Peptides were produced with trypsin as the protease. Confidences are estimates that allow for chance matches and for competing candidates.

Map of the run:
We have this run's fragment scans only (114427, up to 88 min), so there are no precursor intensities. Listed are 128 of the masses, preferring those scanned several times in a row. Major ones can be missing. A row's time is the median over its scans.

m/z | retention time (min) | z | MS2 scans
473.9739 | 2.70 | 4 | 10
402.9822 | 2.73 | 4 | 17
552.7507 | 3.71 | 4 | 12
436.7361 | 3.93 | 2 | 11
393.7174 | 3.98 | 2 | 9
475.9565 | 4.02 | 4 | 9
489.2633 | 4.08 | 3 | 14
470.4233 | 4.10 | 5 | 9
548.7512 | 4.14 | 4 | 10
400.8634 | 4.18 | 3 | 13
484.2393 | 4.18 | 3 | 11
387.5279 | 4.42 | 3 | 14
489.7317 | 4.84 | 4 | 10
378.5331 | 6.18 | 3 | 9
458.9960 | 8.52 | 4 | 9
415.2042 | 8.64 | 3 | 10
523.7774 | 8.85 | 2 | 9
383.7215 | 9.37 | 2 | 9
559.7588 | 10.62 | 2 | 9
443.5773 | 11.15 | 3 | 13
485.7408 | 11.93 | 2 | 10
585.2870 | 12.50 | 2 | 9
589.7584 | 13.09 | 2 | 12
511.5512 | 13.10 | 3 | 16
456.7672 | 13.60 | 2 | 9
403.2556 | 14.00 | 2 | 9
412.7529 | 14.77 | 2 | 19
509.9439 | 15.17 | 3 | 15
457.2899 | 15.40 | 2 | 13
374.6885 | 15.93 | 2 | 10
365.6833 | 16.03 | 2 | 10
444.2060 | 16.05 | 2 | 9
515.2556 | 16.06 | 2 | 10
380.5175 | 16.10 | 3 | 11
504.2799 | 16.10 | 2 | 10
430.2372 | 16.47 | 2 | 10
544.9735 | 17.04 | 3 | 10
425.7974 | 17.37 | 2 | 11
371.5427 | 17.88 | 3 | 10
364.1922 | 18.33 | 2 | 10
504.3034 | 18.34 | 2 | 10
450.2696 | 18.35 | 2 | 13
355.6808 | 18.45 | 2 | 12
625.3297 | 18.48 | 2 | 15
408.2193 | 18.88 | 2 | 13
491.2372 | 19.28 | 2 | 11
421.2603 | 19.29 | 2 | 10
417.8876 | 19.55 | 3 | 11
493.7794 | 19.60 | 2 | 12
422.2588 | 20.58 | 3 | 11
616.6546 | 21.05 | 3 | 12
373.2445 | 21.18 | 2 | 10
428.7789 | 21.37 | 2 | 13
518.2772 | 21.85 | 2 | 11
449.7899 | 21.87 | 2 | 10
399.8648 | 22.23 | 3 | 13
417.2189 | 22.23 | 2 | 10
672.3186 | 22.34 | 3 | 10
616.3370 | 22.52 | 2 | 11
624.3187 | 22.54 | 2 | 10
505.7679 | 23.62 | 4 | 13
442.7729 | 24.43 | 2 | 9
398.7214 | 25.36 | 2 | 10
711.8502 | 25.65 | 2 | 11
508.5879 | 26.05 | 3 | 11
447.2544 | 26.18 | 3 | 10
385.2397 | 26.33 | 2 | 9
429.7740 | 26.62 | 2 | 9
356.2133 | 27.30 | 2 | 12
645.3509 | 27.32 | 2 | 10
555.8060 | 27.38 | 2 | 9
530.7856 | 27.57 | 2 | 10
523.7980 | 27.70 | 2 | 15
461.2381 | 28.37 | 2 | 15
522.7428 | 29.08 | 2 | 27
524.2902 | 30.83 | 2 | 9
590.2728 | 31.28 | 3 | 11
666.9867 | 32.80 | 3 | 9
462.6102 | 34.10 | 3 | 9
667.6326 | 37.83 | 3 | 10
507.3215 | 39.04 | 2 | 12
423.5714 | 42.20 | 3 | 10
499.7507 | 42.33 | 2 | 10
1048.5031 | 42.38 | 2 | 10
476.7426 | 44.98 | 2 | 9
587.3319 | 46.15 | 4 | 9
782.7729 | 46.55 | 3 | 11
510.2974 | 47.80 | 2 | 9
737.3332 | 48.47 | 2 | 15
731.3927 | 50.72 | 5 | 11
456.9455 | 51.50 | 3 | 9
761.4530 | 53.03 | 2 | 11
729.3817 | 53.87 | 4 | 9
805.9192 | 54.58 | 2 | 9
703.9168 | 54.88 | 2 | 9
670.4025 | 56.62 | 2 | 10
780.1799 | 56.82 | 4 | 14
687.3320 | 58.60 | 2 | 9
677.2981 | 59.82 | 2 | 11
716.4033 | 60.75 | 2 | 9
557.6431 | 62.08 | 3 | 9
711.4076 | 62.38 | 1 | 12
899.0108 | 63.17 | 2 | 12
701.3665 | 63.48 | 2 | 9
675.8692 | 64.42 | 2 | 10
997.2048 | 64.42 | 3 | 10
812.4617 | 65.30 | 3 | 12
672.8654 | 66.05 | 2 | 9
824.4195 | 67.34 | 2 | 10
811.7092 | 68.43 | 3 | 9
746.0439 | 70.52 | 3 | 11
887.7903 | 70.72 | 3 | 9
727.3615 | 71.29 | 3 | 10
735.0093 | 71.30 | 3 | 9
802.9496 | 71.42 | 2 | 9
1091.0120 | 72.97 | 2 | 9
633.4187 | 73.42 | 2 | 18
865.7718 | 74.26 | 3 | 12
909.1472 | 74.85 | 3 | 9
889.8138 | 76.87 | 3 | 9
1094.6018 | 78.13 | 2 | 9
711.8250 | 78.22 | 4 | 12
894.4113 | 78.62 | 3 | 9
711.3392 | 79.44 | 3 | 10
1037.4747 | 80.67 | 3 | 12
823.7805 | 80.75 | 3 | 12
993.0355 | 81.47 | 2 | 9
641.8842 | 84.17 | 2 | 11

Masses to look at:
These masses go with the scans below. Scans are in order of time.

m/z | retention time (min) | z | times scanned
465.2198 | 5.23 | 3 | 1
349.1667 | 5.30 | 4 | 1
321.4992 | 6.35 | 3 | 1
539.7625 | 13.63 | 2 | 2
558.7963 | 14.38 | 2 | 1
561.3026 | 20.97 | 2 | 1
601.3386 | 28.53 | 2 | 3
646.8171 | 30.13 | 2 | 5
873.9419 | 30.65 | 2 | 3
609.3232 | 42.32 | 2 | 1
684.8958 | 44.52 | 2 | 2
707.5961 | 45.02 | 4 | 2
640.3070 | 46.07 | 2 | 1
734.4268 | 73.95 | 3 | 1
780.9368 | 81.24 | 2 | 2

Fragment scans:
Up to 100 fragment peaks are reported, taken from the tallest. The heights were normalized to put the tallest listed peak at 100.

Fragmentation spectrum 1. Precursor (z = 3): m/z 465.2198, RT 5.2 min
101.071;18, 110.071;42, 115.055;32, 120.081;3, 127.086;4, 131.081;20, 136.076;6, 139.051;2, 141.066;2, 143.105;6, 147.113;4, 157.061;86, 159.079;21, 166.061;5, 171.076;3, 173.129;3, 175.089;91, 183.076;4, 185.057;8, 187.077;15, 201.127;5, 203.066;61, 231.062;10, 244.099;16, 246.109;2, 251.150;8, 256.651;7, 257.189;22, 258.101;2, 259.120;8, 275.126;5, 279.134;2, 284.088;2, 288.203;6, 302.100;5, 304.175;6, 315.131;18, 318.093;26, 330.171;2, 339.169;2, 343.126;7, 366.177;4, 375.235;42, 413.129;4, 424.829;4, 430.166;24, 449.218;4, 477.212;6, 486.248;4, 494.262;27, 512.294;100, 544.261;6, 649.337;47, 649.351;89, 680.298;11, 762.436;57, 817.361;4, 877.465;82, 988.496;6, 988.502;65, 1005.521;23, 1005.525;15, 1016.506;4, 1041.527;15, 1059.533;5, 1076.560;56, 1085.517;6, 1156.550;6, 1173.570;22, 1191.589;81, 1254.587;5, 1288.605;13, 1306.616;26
Matched peaks: 288.203 -> y2+ +IR; 375.235 -> y3+ +S; 512.294 -> y4+ +H; 256.651 -> y4++; 649.351 -> y5+ +H; 762.436 -> y6+ +I; 877.465 -> y7+ +D; 1005.521 -> y8+ +Q; 1076.560 -> y9+ +A; 1191.589 -> y10+ +D; 1306.616 -> y11+ +D; 203.066 -> b2+ +SD; 318.093 -> b3+ +D; 988.496 -> y8-NH3+; 494.262 -> y8-H2O++; 1059.533 -> y9-NH3+; 1173.570 -> y10-H2O+; 1288.605 -> y11-H2O+; 185.057 -> b2-H2O+; 231.062 -> internal DD; 251.150 -> internal IH; 275.126 -> internal HH; 302.100 -> internal DDA; 315.131 -> internal DAQ; 366.177 -> internal DIH; 101.071 -> immonium Q; 110.071 -> immonium H
Sequences that fit:
* SDDAQDIHHSIR: 0.99

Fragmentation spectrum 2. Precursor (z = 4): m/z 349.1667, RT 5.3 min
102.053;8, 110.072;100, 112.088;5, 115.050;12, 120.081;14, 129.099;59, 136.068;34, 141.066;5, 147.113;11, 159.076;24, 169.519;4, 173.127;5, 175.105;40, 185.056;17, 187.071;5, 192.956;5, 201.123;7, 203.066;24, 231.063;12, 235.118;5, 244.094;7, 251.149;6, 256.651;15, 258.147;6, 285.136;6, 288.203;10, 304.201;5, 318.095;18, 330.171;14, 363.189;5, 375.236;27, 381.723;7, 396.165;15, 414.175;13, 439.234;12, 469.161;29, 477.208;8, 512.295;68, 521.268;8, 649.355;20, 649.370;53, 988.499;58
The same neutral mass as scan 1, at another charge and at about the same time. The peaks in common include that scan's b2+, b3+, y2+, y3+, y4+, y4++ and y5+.
Matched peaks: 288.203 -> y2+ +IR; 375.236 -> y3+ +S; 512.295 -> y4+ +H; 256.651 -> y4++; 649.355 -> y5+ +H; 381.723 -> y6++ +I; 439.234 -> y7++ +D; 203.066 -> b2+ +SD; 318.095 -> b3+ +D; 988.499 -> y8-NH3+; 185.056 -> b2-H2O+; 159.076 -> internal DA-CO; 173.127 -> internal SI-CO; 187.071 -> internal DA; 201.123 -> internal SI; 231.063 -> internal DD; 244.094 -> internal QD; 251.149 -> internal IH; 110.072 -> immonium H; 112.088 -> immonium R-NH3
Sequences that fit:
* SDDAQDIHHSIR: 0.99

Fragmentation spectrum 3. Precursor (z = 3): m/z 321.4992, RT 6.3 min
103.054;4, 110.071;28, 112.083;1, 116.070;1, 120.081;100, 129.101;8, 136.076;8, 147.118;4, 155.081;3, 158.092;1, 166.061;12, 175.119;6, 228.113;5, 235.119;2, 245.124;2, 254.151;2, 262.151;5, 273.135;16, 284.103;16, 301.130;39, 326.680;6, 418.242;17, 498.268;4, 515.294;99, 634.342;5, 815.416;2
Matched peaks: 175.119 -> y1+ +R; 262.151 -> y2+ +S; 418.242 -> y4+ +GV; 515.294 -> y5+ +P; 326.680 -> y6++ +H; 815.416 -> y7+ +Y; 158.092 -> y1-NH3+; 245.124 -> y2-NH3+; 498.268 -> y5-NH3+; 634.342 -> y6-H2O+; 155.081 -> internal PG; 235.119 -> internal HP; 254.151 -> internal PGV; 273.135 -> internal YH-CO; 301.130 -> internal YH; 110.071 -> immonium H; 120.081 -> immonium F; 136.076 -> immonium Y
Sequences that fit:
* FYHPGVSR: 0.99

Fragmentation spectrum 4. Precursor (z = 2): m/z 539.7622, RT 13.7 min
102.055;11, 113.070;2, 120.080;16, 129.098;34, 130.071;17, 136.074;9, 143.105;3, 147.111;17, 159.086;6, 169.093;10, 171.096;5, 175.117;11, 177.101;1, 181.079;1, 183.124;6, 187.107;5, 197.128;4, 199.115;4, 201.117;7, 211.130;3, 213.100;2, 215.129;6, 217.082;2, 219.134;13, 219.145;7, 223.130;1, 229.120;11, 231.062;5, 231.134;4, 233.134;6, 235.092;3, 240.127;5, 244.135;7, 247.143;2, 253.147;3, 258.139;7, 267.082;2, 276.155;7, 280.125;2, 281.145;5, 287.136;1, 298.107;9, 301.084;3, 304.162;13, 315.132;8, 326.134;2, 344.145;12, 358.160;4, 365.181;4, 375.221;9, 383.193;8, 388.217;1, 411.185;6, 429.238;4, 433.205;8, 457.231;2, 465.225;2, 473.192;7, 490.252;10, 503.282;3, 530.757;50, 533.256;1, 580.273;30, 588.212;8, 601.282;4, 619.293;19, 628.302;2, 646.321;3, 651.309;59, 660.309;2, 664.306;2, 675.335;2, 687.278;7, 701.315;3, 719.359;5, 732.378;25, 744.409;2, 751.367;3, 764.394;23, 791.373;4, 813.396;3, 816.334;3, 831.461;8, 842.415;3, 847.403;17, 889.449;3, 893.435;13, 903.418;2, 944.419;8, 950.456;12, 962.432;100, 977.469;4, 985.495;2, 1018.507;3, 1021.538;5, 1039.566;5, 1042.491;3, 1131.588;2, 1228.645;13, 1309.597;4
Matched peaks: 175.117 -> y1+ +R; 304.162 -> y2+ +E; 433.205 -> y3+ +E; 580.273 -> y4+ +F; 651.309 -> y5+ +A; 764.394 -> y6+ +I; 893.435 -> y7+ +E; 950.456 -> y8+ +G; 315.132 -> b3+ +QGE; 646.321 -> b6+ +IAF; 411.185 -> b4-NH3+; 287.136 -> a3+; 530.757 -> prec-H2O++; 102.055 -> immonium E; 120.080 -> immonium F
Sequences that fit:
* QGEIAFEER: 0.99

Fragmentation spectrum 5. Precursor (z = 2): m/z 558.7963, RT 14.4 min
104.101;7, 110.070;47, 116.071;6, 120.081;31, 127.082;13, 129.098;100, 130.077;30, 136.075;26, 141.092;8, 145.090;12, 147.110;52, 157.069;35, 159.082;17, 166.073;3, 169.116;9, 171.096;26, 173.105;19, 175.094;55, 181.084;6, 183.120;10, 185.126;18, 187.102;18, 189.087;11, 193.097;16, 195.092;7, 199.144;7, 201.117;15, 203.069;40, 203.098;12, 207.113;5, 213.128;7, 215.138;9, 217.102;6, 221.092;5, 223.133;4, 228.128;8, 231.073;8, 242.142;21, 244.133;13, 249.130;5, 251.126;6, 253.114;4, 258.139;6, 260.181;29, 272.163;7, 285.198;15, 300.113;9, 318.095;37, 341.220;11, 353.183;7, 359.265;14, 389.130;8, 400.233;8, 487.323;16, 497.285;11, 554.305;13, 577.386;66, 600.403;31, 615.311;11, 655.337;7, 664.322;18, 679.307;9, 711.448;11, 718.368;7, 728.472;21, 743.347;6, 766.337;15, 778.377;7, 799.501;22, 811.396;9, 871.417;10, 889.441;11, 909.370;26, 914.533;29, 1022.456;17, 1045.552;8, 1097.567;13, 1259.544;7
Matched peaks: 147.110 -> y1+ +K; 359.265 -> y3+ +VI; 487.323 -> y4+ +Q; 600.403 -> y5+ +I; 728.472 -> y6+ +Q; 799.501 -> y7+ +A; 914.533 -> y8+ +D; 203.069 -> b2+ +SD; 318.095 -> b3+ +D; 389.130 -> b4+ +A; 711.448 -> y6-NH3+; 341.220 -> internal IQV
Sequences that fit:
* SDDAQIQVIK: 0.99

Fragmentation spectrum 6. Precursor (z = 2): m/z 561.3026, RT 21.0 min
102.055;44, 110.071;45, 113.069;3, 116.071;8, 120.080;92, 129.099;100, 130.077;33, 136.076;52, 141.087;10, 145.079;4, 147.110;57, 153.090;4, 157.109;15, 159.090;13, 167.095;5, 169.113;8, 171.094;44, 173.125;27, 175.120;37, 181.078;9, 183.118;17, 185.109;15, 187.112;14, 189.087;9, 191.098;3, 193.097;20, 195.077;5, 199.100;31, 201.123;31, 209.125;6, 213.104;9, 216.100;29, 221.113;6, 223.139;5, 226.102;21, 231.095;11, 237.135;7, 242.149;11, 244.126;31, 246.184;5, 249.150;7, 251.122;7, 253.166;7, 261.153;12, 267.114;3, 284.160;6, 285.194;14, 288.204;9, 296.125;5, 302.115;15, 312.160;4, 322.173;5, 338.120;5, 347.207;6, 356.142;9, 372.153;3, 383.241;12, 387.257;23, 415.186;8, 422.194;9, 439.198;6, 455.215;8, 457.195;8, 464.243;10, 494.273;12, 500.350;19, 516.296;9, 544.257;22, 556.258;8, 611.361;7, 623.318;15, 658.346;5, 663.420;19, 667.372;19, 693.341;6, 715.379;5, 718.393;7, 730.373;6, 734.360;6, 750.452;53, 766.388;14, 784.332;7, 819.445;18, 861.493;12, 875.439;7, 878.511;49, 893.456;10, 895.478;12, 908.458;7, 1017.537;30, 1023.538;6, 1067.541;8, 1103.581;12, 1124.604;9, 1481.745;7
Matched peaks: 175.120 -> y1+ +R; 288.204 -> y2+ +I; 663.420 -> y5+ +YIV; 750.452 -> y6+ +S; 878.511 -> y7+ +Q; 372.153 -> b3+ +NEQ; 157.109 -> y1-H2O+; 861.493 -> y7-NH3+; 216.100 -> a2+; 102.055 -> immonium E; 136.076 -> immonium Y
Sequences that fit:
* NEQSYIVIR: 0.99

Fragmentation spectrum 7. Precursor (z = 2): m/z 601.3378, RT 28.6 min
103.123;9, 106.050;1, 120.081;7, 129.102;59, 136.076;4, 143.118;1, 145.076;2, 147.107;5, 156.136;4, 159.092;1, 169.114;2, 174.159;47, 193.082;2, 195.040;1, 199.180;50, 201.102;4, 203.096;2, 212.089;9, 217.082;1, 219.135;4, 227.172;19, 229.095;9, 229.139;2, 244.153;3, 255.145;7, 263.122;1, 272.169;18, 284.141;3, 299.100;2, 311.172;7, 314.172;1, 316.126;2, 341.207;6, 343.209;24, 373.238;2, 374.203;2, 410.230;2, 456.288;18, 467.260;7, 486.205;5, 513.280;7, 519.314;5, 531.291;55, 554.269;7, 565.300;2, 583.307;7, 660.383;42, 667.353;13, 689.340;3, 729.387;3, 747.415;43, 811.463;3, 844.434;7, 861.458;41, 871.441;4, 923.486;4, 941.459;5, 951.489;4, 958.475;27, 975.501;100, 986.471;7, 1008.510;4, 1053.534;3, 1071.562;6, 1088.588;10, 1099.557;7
Matched peaks: 272.169 -> y2+ +PR; 343.209 -> y3+ +A; 660.383 -> y6+ +GFI; 747.415 -> y7+ +S; 861.458 -> y8+ +N; 975.501 -> y9+ +N; 1088.588 -> y10+ +L; 255.145 -> y2-NH3+; 844.434 -> y8-NH3+; 958.475 -> y9-NH3+; 1071.562 -> y10-NH3+; 199.180 -> a2+; 229.095 -> internal NN; 316.126 -> internal NNS; 120.081 -> immonium F
Sequences that fit:
* LLNNSGFIAPR: 0.99

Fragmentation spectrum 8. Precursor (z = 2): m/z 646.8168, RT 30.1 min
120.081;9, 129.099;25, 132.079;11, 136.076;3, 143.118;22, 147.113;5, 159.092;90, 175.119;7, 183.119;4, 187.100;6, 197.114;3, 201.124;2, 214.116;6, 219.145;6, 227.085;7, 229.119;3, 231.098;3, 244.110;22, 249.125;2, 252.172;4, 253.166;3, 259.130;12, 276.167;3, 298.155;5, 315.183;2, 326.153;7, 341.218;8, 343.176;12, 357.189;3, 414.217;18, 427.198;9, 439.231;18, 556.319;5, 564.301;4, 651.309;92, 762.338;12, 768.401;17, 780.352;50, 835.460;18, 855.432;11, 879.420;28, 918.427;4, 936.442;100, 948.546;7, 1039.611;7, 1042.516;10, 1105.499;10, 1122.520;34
Matched peaks: 175.119 -> y1+ +R; 276.167 -> y2+ +T; 439.231 -> y3+ +Y; 651.309 -> y5+ +PD; 780.352 -> y6+ +E; 879.420 -> y7+ +V; 936.442 -> y8+ +G; 1122.520 -> y9+ +W; 357.189 -> b3+ +AVW; 414.217 -> b4+ +G; 762.338 -> y6-H2O+; 918.427 -> y8-H2O+; 1105.499 -> y9-NH3+; 143.118 -> a2+; 201.124 -> internal VE-CO; 229.119 -> internal VE; 244.110 -> internal WG; 343.176 -> internal VWG; 136.076 -> immonium Y; 159.092 -> immonium W
Sequences that fit:
* AVWGVEPDYTR: 0.99

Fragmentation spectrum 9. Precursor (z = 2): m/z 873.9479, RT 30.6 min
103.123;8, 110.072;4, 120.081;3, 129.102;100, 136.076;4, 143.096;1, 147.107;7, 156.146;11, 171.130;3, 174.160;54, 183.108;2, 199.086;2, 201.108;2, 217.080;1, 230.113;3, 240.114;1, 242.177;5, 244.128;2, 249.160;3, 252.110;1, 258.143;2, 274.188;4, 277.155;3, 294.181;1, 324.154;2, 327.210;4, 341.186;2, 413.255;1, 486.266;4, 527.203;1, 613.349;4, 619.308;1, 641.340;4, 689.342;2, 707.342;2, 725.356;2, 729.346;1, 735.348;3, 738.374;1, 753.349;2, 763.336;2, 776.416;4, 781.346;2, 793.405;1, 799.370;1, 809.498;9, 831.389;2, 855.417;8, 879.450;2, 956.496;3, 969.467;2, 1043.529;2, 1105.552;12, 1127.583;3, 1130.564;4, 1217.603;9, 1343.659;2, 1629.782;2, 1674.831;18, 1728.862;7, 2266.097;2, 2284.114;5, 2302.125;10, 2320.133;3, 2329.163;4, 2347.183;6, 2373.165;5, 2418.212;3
Matched peaks: 619.308 -> y5+; 879.450 -> y7+ +IF; 1105.552 -> y9+ +PE; 277.155 -> b2+ +YL; 641.340 -> b5+ +LNH; 1127.583 -> b9+; 1343.659 -> b11+ +SE; 129.102 -> y1-H2O+; 258.143 -> y2-NH3+; 486.266 -> b4-H2O+; 249.160 -> a2+; 613.349 -> a5+; 110.072 -> immonium H; 120.081 -> immonium F; 136.076 -> immonium Y
Sequences that fit:
* YLLNHPEIFSEQQK selected as M+1: 0.70

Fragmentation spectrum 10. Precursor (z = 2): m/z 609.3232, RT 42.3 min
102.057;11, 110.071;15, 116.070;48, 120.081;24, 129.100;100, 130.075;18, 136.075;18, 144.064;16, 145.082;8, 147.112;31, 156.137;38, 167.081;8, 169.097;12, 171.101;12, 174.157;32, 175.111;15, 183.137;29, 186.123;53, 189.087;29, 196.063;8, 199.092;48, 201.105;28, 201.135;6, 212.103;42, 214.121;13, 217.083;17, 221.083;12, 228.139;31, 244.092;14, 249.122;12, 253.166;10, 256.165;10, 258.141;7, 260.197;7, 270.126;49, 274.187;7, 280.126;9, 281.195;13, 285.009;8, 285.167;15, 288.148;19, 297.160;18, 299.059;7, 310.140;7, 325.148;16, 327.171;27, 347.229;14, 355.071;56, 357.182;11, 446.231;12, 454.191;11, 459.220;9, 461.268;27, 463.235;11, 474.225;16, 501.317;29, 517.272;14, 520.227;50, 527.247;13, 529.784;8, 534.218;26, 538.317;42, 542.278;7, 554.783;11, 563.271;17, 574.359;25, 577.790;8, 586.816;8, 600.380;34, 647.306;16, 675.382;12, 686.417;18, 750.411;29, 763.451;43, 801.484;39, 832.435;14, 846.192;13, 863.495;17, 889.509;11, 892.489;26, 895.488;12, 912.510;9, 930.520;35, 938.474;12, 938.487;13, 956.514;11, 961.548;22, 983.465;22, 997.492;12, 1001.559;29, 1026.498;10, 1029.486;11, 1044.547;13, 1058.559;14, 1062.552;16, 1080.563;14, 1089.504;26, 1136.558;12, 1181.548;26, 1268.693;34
Matched peaks: 147.112 -> y1+ +K; 260.197 -> y2+ +I; 347.229 -> y3+ +S; 461.268 -> y4+ +N; 574.359 -> y5+ +I; 801.484 -> y7+ +NL; 930.520 -> y8+ +E; 1001.559 -> y9+ +A; 217.083 -> b2+ +DT; 912.510 -> y8-H2O+; 189.087 -> a2+
Sequences that fit:
* DTAENLINSIK: 0.90

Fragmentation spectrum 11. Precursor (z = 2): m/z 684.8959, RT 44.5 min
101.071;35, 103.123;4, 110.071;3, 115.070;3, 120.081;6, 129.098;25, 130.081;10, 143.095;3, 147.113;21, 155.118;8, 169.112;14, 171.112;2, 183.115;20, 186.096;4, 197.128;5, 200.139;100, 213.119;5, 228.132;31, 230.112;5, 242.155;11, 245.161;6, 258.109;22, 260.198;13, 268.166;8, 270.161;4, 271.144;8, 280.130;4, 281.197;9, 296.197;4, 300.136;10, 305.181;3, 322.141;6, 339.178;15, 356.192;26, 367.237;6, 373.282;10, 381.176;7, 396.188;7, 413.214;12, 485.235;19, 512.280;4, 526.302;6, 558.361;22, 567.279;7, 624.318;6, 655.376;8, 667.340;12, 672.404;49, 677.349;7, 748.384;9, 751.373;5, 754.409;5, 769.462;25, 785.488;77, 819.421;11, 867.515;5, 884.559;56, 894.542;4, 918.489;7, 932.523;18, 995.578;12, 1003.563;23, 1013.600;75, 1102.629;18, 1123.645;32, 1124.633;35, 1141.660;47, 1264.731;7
Matched peaks: 147.113 -> y1+ +K; 260.198 -> y2+ +I; 373.282 -> y3+ +I; 558.361 -> y5+ +GQ; 672.404 -> y6+ +N; 785.488 -> y7+ +L; 884.559 -> y8+ +V; 1013.600 -> y9+ +E; 1141.660 -> y10+ +Q; 228.132 -> b2+ +NL; 356.192 -> b3+ +Q; 485.235 -> b4+ +E; 655.376 -> y6-NH3+; 1123.645 -> y10-H2O+; 1124.633 -> y10-NH3+; 567.279 -> b5-NH3+; 200.139 -> a2+; 230.112 -> internal QE-CO; 258.109 -> internal QE; 413.214 -> internal LNGQ; 101.071 -> immonium Q
Sequences that fit:
* NLQEVLNGQIIK: 0.99
Probably co-isolated: APVVAYPELIAAR [z=2] - 268.166 -> b3+; 367.237 -> b4+; 769.462 -> y7+; 932.523 -> y8+; 1003.563 -> y9+; 1102.629 -> y10+

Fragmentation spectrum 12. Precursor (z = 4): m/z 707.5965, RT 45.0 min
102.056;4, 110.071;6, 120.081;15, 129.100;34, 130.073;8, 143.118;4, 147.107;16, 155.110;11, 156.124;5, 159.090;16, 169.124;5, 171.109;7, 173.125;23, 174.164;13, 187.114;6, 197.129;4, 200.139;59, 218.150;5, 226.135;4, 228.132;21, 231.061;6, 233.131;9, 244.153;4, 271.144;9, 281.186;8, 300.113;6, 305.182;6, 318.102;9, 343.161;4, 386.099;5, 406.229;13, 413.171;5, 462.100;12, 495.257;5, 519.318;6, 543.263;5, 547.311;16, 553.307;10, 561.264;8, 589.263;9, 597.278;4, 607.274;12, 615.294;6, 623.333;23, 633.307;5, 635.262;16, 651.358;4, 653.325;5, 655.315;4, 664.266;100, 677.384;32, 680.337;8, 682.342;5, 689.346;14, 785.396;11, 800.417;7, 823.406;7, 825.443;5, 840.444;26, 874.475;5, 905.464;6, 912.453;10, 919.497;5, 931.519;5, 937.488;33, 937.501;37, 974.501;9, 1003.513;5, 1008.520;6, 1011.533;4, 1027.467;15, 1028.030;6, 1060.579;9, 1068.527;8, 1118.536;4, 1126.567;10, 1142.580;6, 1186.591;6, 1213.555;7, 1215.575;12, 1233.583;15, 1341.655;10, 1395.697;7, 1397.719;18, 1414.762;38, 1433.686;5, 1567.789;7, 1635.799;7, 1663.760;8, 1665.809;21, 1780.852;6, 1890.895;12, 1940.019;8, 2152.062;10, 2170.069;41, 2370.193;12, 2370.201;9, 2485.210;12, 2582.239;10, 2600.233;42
Matched peaks: 218.150 -> y2+ +AK; 305.182 -> y3+ +S; 406.229 -> y4+ +T; 519.318 -> y5+ +I; 677.384 -> y7+ +GT; 840.444 -> y8+ +Y; 937.501 -> y9+ +P; 1008.520 -> y10+ +A; 785.396 -> y14++; 1940.019 -> y17+ +EKL; 1028.030 -> y18++ +D; 2170.069 -> y19+ +D; 2370.193 -> y21+ +SI; 2485.210 -> y22+ +D; 2600.233 -> y23+ +D; 228.132 -> b2+ +NL; 343.161 -> b3+ +D; 607.274 -> b15+++; 1890.895 -> b16+ +A; 823.406 -> y8-NH3+; 919.497 -> y9-H2O+; 1395.697 -> y13-H2O+; 2152.062 -> y19-H2O+; 2582.239 -> y23-H2O+; 200.139 -> a2+; 102.056 -> immonium E; 120.081 -> immonium F
Sequences that fit:
* NLDDSIDDEKLREEFAPYGTITSAK: 0.99

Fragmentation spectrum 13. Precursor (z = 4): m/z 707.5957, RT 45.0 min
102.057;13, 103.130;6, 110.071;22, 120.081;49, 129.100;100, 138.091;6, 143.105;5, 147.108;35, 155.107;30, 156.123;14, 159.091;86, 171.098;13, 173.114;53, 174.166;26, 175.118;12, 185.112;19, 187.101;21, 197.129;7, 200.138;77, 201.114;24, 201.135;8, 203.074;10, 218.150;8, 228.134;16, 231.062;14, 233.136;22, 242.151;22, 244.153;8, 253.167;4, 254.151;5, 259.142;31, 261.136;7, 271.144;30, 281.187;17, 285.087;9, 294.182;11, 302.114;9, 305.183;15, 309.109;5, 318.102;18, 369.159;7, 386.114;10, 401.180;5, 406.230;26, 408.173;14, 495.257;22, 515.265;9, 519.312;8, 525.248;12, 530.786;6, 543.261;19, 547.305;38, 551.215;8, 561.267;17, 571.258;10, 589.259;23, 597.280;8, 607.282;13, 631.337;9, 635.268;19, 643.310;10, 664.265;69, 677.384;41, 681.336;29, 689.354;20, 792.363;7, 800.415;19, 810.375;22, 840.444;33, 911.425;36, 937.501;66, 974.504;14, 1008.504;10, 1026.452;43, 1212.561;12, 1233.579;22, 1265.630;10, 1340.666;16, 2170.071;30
The same precursor as scan 12 and at about the same time. Recurring here: that scan's y2+, y3+, y4+, y5+, y7+, y8+, y9+ and y19+.
Matched peaks: 218.150 -> y2+ +AK; 305.183 -> y3+ +S; 406.230 -> y4+ +T; 519.312 -> y5+ +I; 677.384 -> y7+ +GT; 840.444 -> y8+ +Y; 937.501 -> y9+ +P; 2170.071 -> y19+; 228.134 -> b2+ +NL; 607.282 -> b15+++; 200.138 -> a2+; 120.081 -> immonium F
Sequences that fit:
* NLDDSIDDEKLREEFAPYGTITSAK: 0.90

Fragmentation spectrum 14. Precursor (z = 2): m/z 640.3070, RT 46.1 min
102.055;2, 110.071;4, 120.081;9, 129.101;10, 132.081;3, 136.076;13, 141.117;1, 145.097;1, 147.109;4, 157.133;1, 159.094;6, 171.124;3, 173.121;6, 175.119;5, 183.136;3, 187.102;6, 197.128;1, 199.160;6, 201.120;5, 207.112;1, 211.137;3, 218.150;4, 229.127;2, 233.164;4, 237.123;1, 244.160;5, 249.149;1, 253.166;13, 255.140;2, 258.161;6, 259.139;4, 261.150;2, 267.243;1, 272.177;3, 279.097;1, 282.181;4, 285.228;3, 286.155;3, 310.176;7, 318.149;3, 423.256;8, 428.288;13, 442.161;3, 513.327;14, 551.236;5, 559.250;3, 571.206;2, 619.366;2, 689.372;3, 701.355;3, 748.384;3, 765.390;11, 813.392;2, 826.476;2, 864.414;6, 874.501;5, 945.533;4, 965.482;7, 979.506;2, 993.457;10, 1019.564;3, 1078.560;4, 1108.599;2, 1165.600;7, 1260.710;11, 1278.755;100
Matched peaks: 423.256 -> y3+ +YLK; 701.355 -> y5+ +YD; 864.414 -> y6+ +Y; 993.457 -> y7+ +E; 286.155 -> b2+ +VW; 129.101 -> y1-H2O+; 258.161 -> a2+; 102.055 -> immonium E; 136.076 -> immonium Y; 159.094 -> immonium W
Sequences that fit:
* VWEYYDYLK selected as M+1: 0.65

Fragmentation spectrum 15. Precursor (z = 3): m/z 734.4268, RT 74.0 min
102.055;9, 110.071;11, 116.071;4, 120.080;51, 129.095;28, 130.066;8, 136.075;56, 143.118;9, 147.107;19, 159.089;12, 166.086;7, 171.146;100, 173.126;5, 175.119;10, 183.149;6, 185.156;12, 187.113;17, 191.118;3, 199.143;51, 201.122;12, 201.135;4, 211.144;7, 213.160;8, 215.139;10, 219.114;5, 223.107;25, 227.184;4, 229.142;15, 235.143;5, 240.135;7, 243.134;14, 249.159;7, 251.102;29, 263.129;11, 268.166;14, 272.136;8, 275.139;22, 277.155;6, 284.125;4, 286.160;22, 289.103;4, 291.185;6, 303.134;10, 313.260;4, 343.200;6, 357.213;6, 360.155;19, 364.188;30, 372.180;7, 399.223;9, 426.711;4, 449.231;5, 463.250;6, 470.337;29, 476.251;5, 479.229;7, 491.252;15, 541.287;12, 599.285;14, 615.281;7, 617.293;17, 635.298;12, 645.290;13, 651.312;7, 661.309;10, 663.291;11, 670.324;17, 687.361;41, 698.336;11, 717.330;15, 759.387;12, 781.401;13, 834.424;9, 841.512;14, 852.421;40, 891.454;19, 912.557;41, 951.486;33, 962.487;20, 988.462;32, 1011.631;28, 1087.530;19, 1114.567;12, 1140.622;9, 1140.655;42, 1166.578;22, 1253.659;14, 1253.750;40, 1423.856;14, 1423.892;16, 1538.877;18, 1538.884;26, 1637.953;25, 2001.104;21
Matched peaks: 470.337 -> y4+; 841.512 -> y7+ +ENK; 912.557 -> y8+ +A; 1011.631 -> y9+ +V; 1140.655 -> y10+ +E; 1253.750 -> y11+ +L; 1423.856 -> y13+ +GL; 1538.877 -> y14+ +D; 1637.953 -> y15+ +V; 2001.104 -> y18+ +SYL; 199.143 -> b2+ +VV; 449.231 -> b4+ +SY; 268.166 -> b3-H2O+; 364.188 -> internal SYL; 399.223 -> internal DGLL; 491.252 -> internal YLVD; 102.055 -> immonium E; 136.075 -> immonium Y
Sequences that fit:
* VVSYLVDGLLEVAENKPILK selected as M+2: 0.99

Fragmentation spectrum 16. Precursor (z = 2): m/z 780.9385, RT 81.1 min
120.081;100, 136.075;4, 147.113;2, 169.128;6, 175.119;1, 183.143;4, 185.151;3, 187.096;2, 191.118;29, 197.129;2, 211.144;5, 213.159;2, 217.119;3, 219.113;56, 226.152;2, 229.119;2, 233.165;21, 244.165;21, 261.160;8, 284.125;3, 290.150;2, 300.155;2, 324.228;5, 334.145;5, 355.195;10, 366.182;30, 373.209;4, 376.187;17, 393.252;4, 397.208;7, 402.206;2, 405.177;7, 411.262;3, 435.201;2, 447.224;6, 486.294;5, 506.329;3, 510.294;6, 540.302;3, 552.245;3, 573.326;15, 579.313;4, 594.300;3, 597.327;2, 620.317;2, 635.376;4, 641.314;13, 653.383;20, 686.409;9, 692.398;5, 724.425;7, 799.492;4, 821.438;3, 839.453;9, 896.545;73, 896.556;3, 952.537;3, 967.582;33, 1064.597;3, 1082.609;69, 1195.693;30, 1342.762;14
Matched peaks: 147.113 -> y1+ +K; 244.165 -> y2+ +P; 373.209 -> y3+ +E; 486.294 -> y4+ +L; 573.326 -> y5+ +S; 686.409 -> y6+ +L; 799.492 -> y7+ +L; 896.545 -> y8+ +P; 967.582 -> y9+ +A; 1082.609 -> y10+ +D; 1195.693 -> y11+ +L; 1342.762 -> y12+ +F; 219.113 -> b2+ +FA; 366.182 -> b3+ +F; 355.195 -> y3-H2O+; 1064.597 -> y10-H2O+; 191.118 -> a2+; 211.144 -> internal PL; 229.119 -> internal LD; 233.165 -> internal FL-CO; 261.160 -> internal FL; 284.125 -> internal DAP; 300.155 -> internal LDA; 324.228 -> internal PLL; 376.187 -> internal FLD; 397.208 -> internal LDAP; 411.262 -> internal PLLS; 447.224 -> internal AFLD; 653.383 -> internal PLLSLE; 120.081 -> immonium F
Sequences that fit:
* FAFLDAPLLSLEPK: 0.99

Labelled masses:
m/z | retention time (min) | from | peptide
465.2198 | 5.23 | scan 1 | SDDAQDIHHSIR
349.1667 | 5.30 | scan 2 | SDDAQDIHHSIR
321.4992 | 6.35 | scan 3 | FYHPGVSR
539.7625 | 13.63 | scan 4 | QGEIAFEER
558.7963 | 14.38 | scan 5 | SDDAQIQVIK
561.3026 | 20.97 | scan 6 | NEQSYIVIR
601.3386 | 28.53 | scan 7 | LLNNSGFIAPR
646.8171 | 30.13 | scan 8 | AVWGVEPDYTR
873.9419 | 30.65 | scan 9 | YLLNHPEIFSEQQK selected as M+1 (uncertain)
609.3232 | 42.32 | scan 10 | DTAENLINSIK
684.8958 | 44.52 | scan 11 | NLQEVLNGQIIK
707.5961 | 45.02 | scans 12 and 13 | NLDDSIDDEKLREEFAPYGTITSAK
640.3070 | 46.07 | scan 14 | VWEYYDYLK selected as M+1 (uncertain)
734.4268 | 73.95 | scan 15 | VVSYLVDGLLEVAENKPILK selected as M+2
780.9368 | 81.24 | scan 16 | FAFLDAPLLSLEPK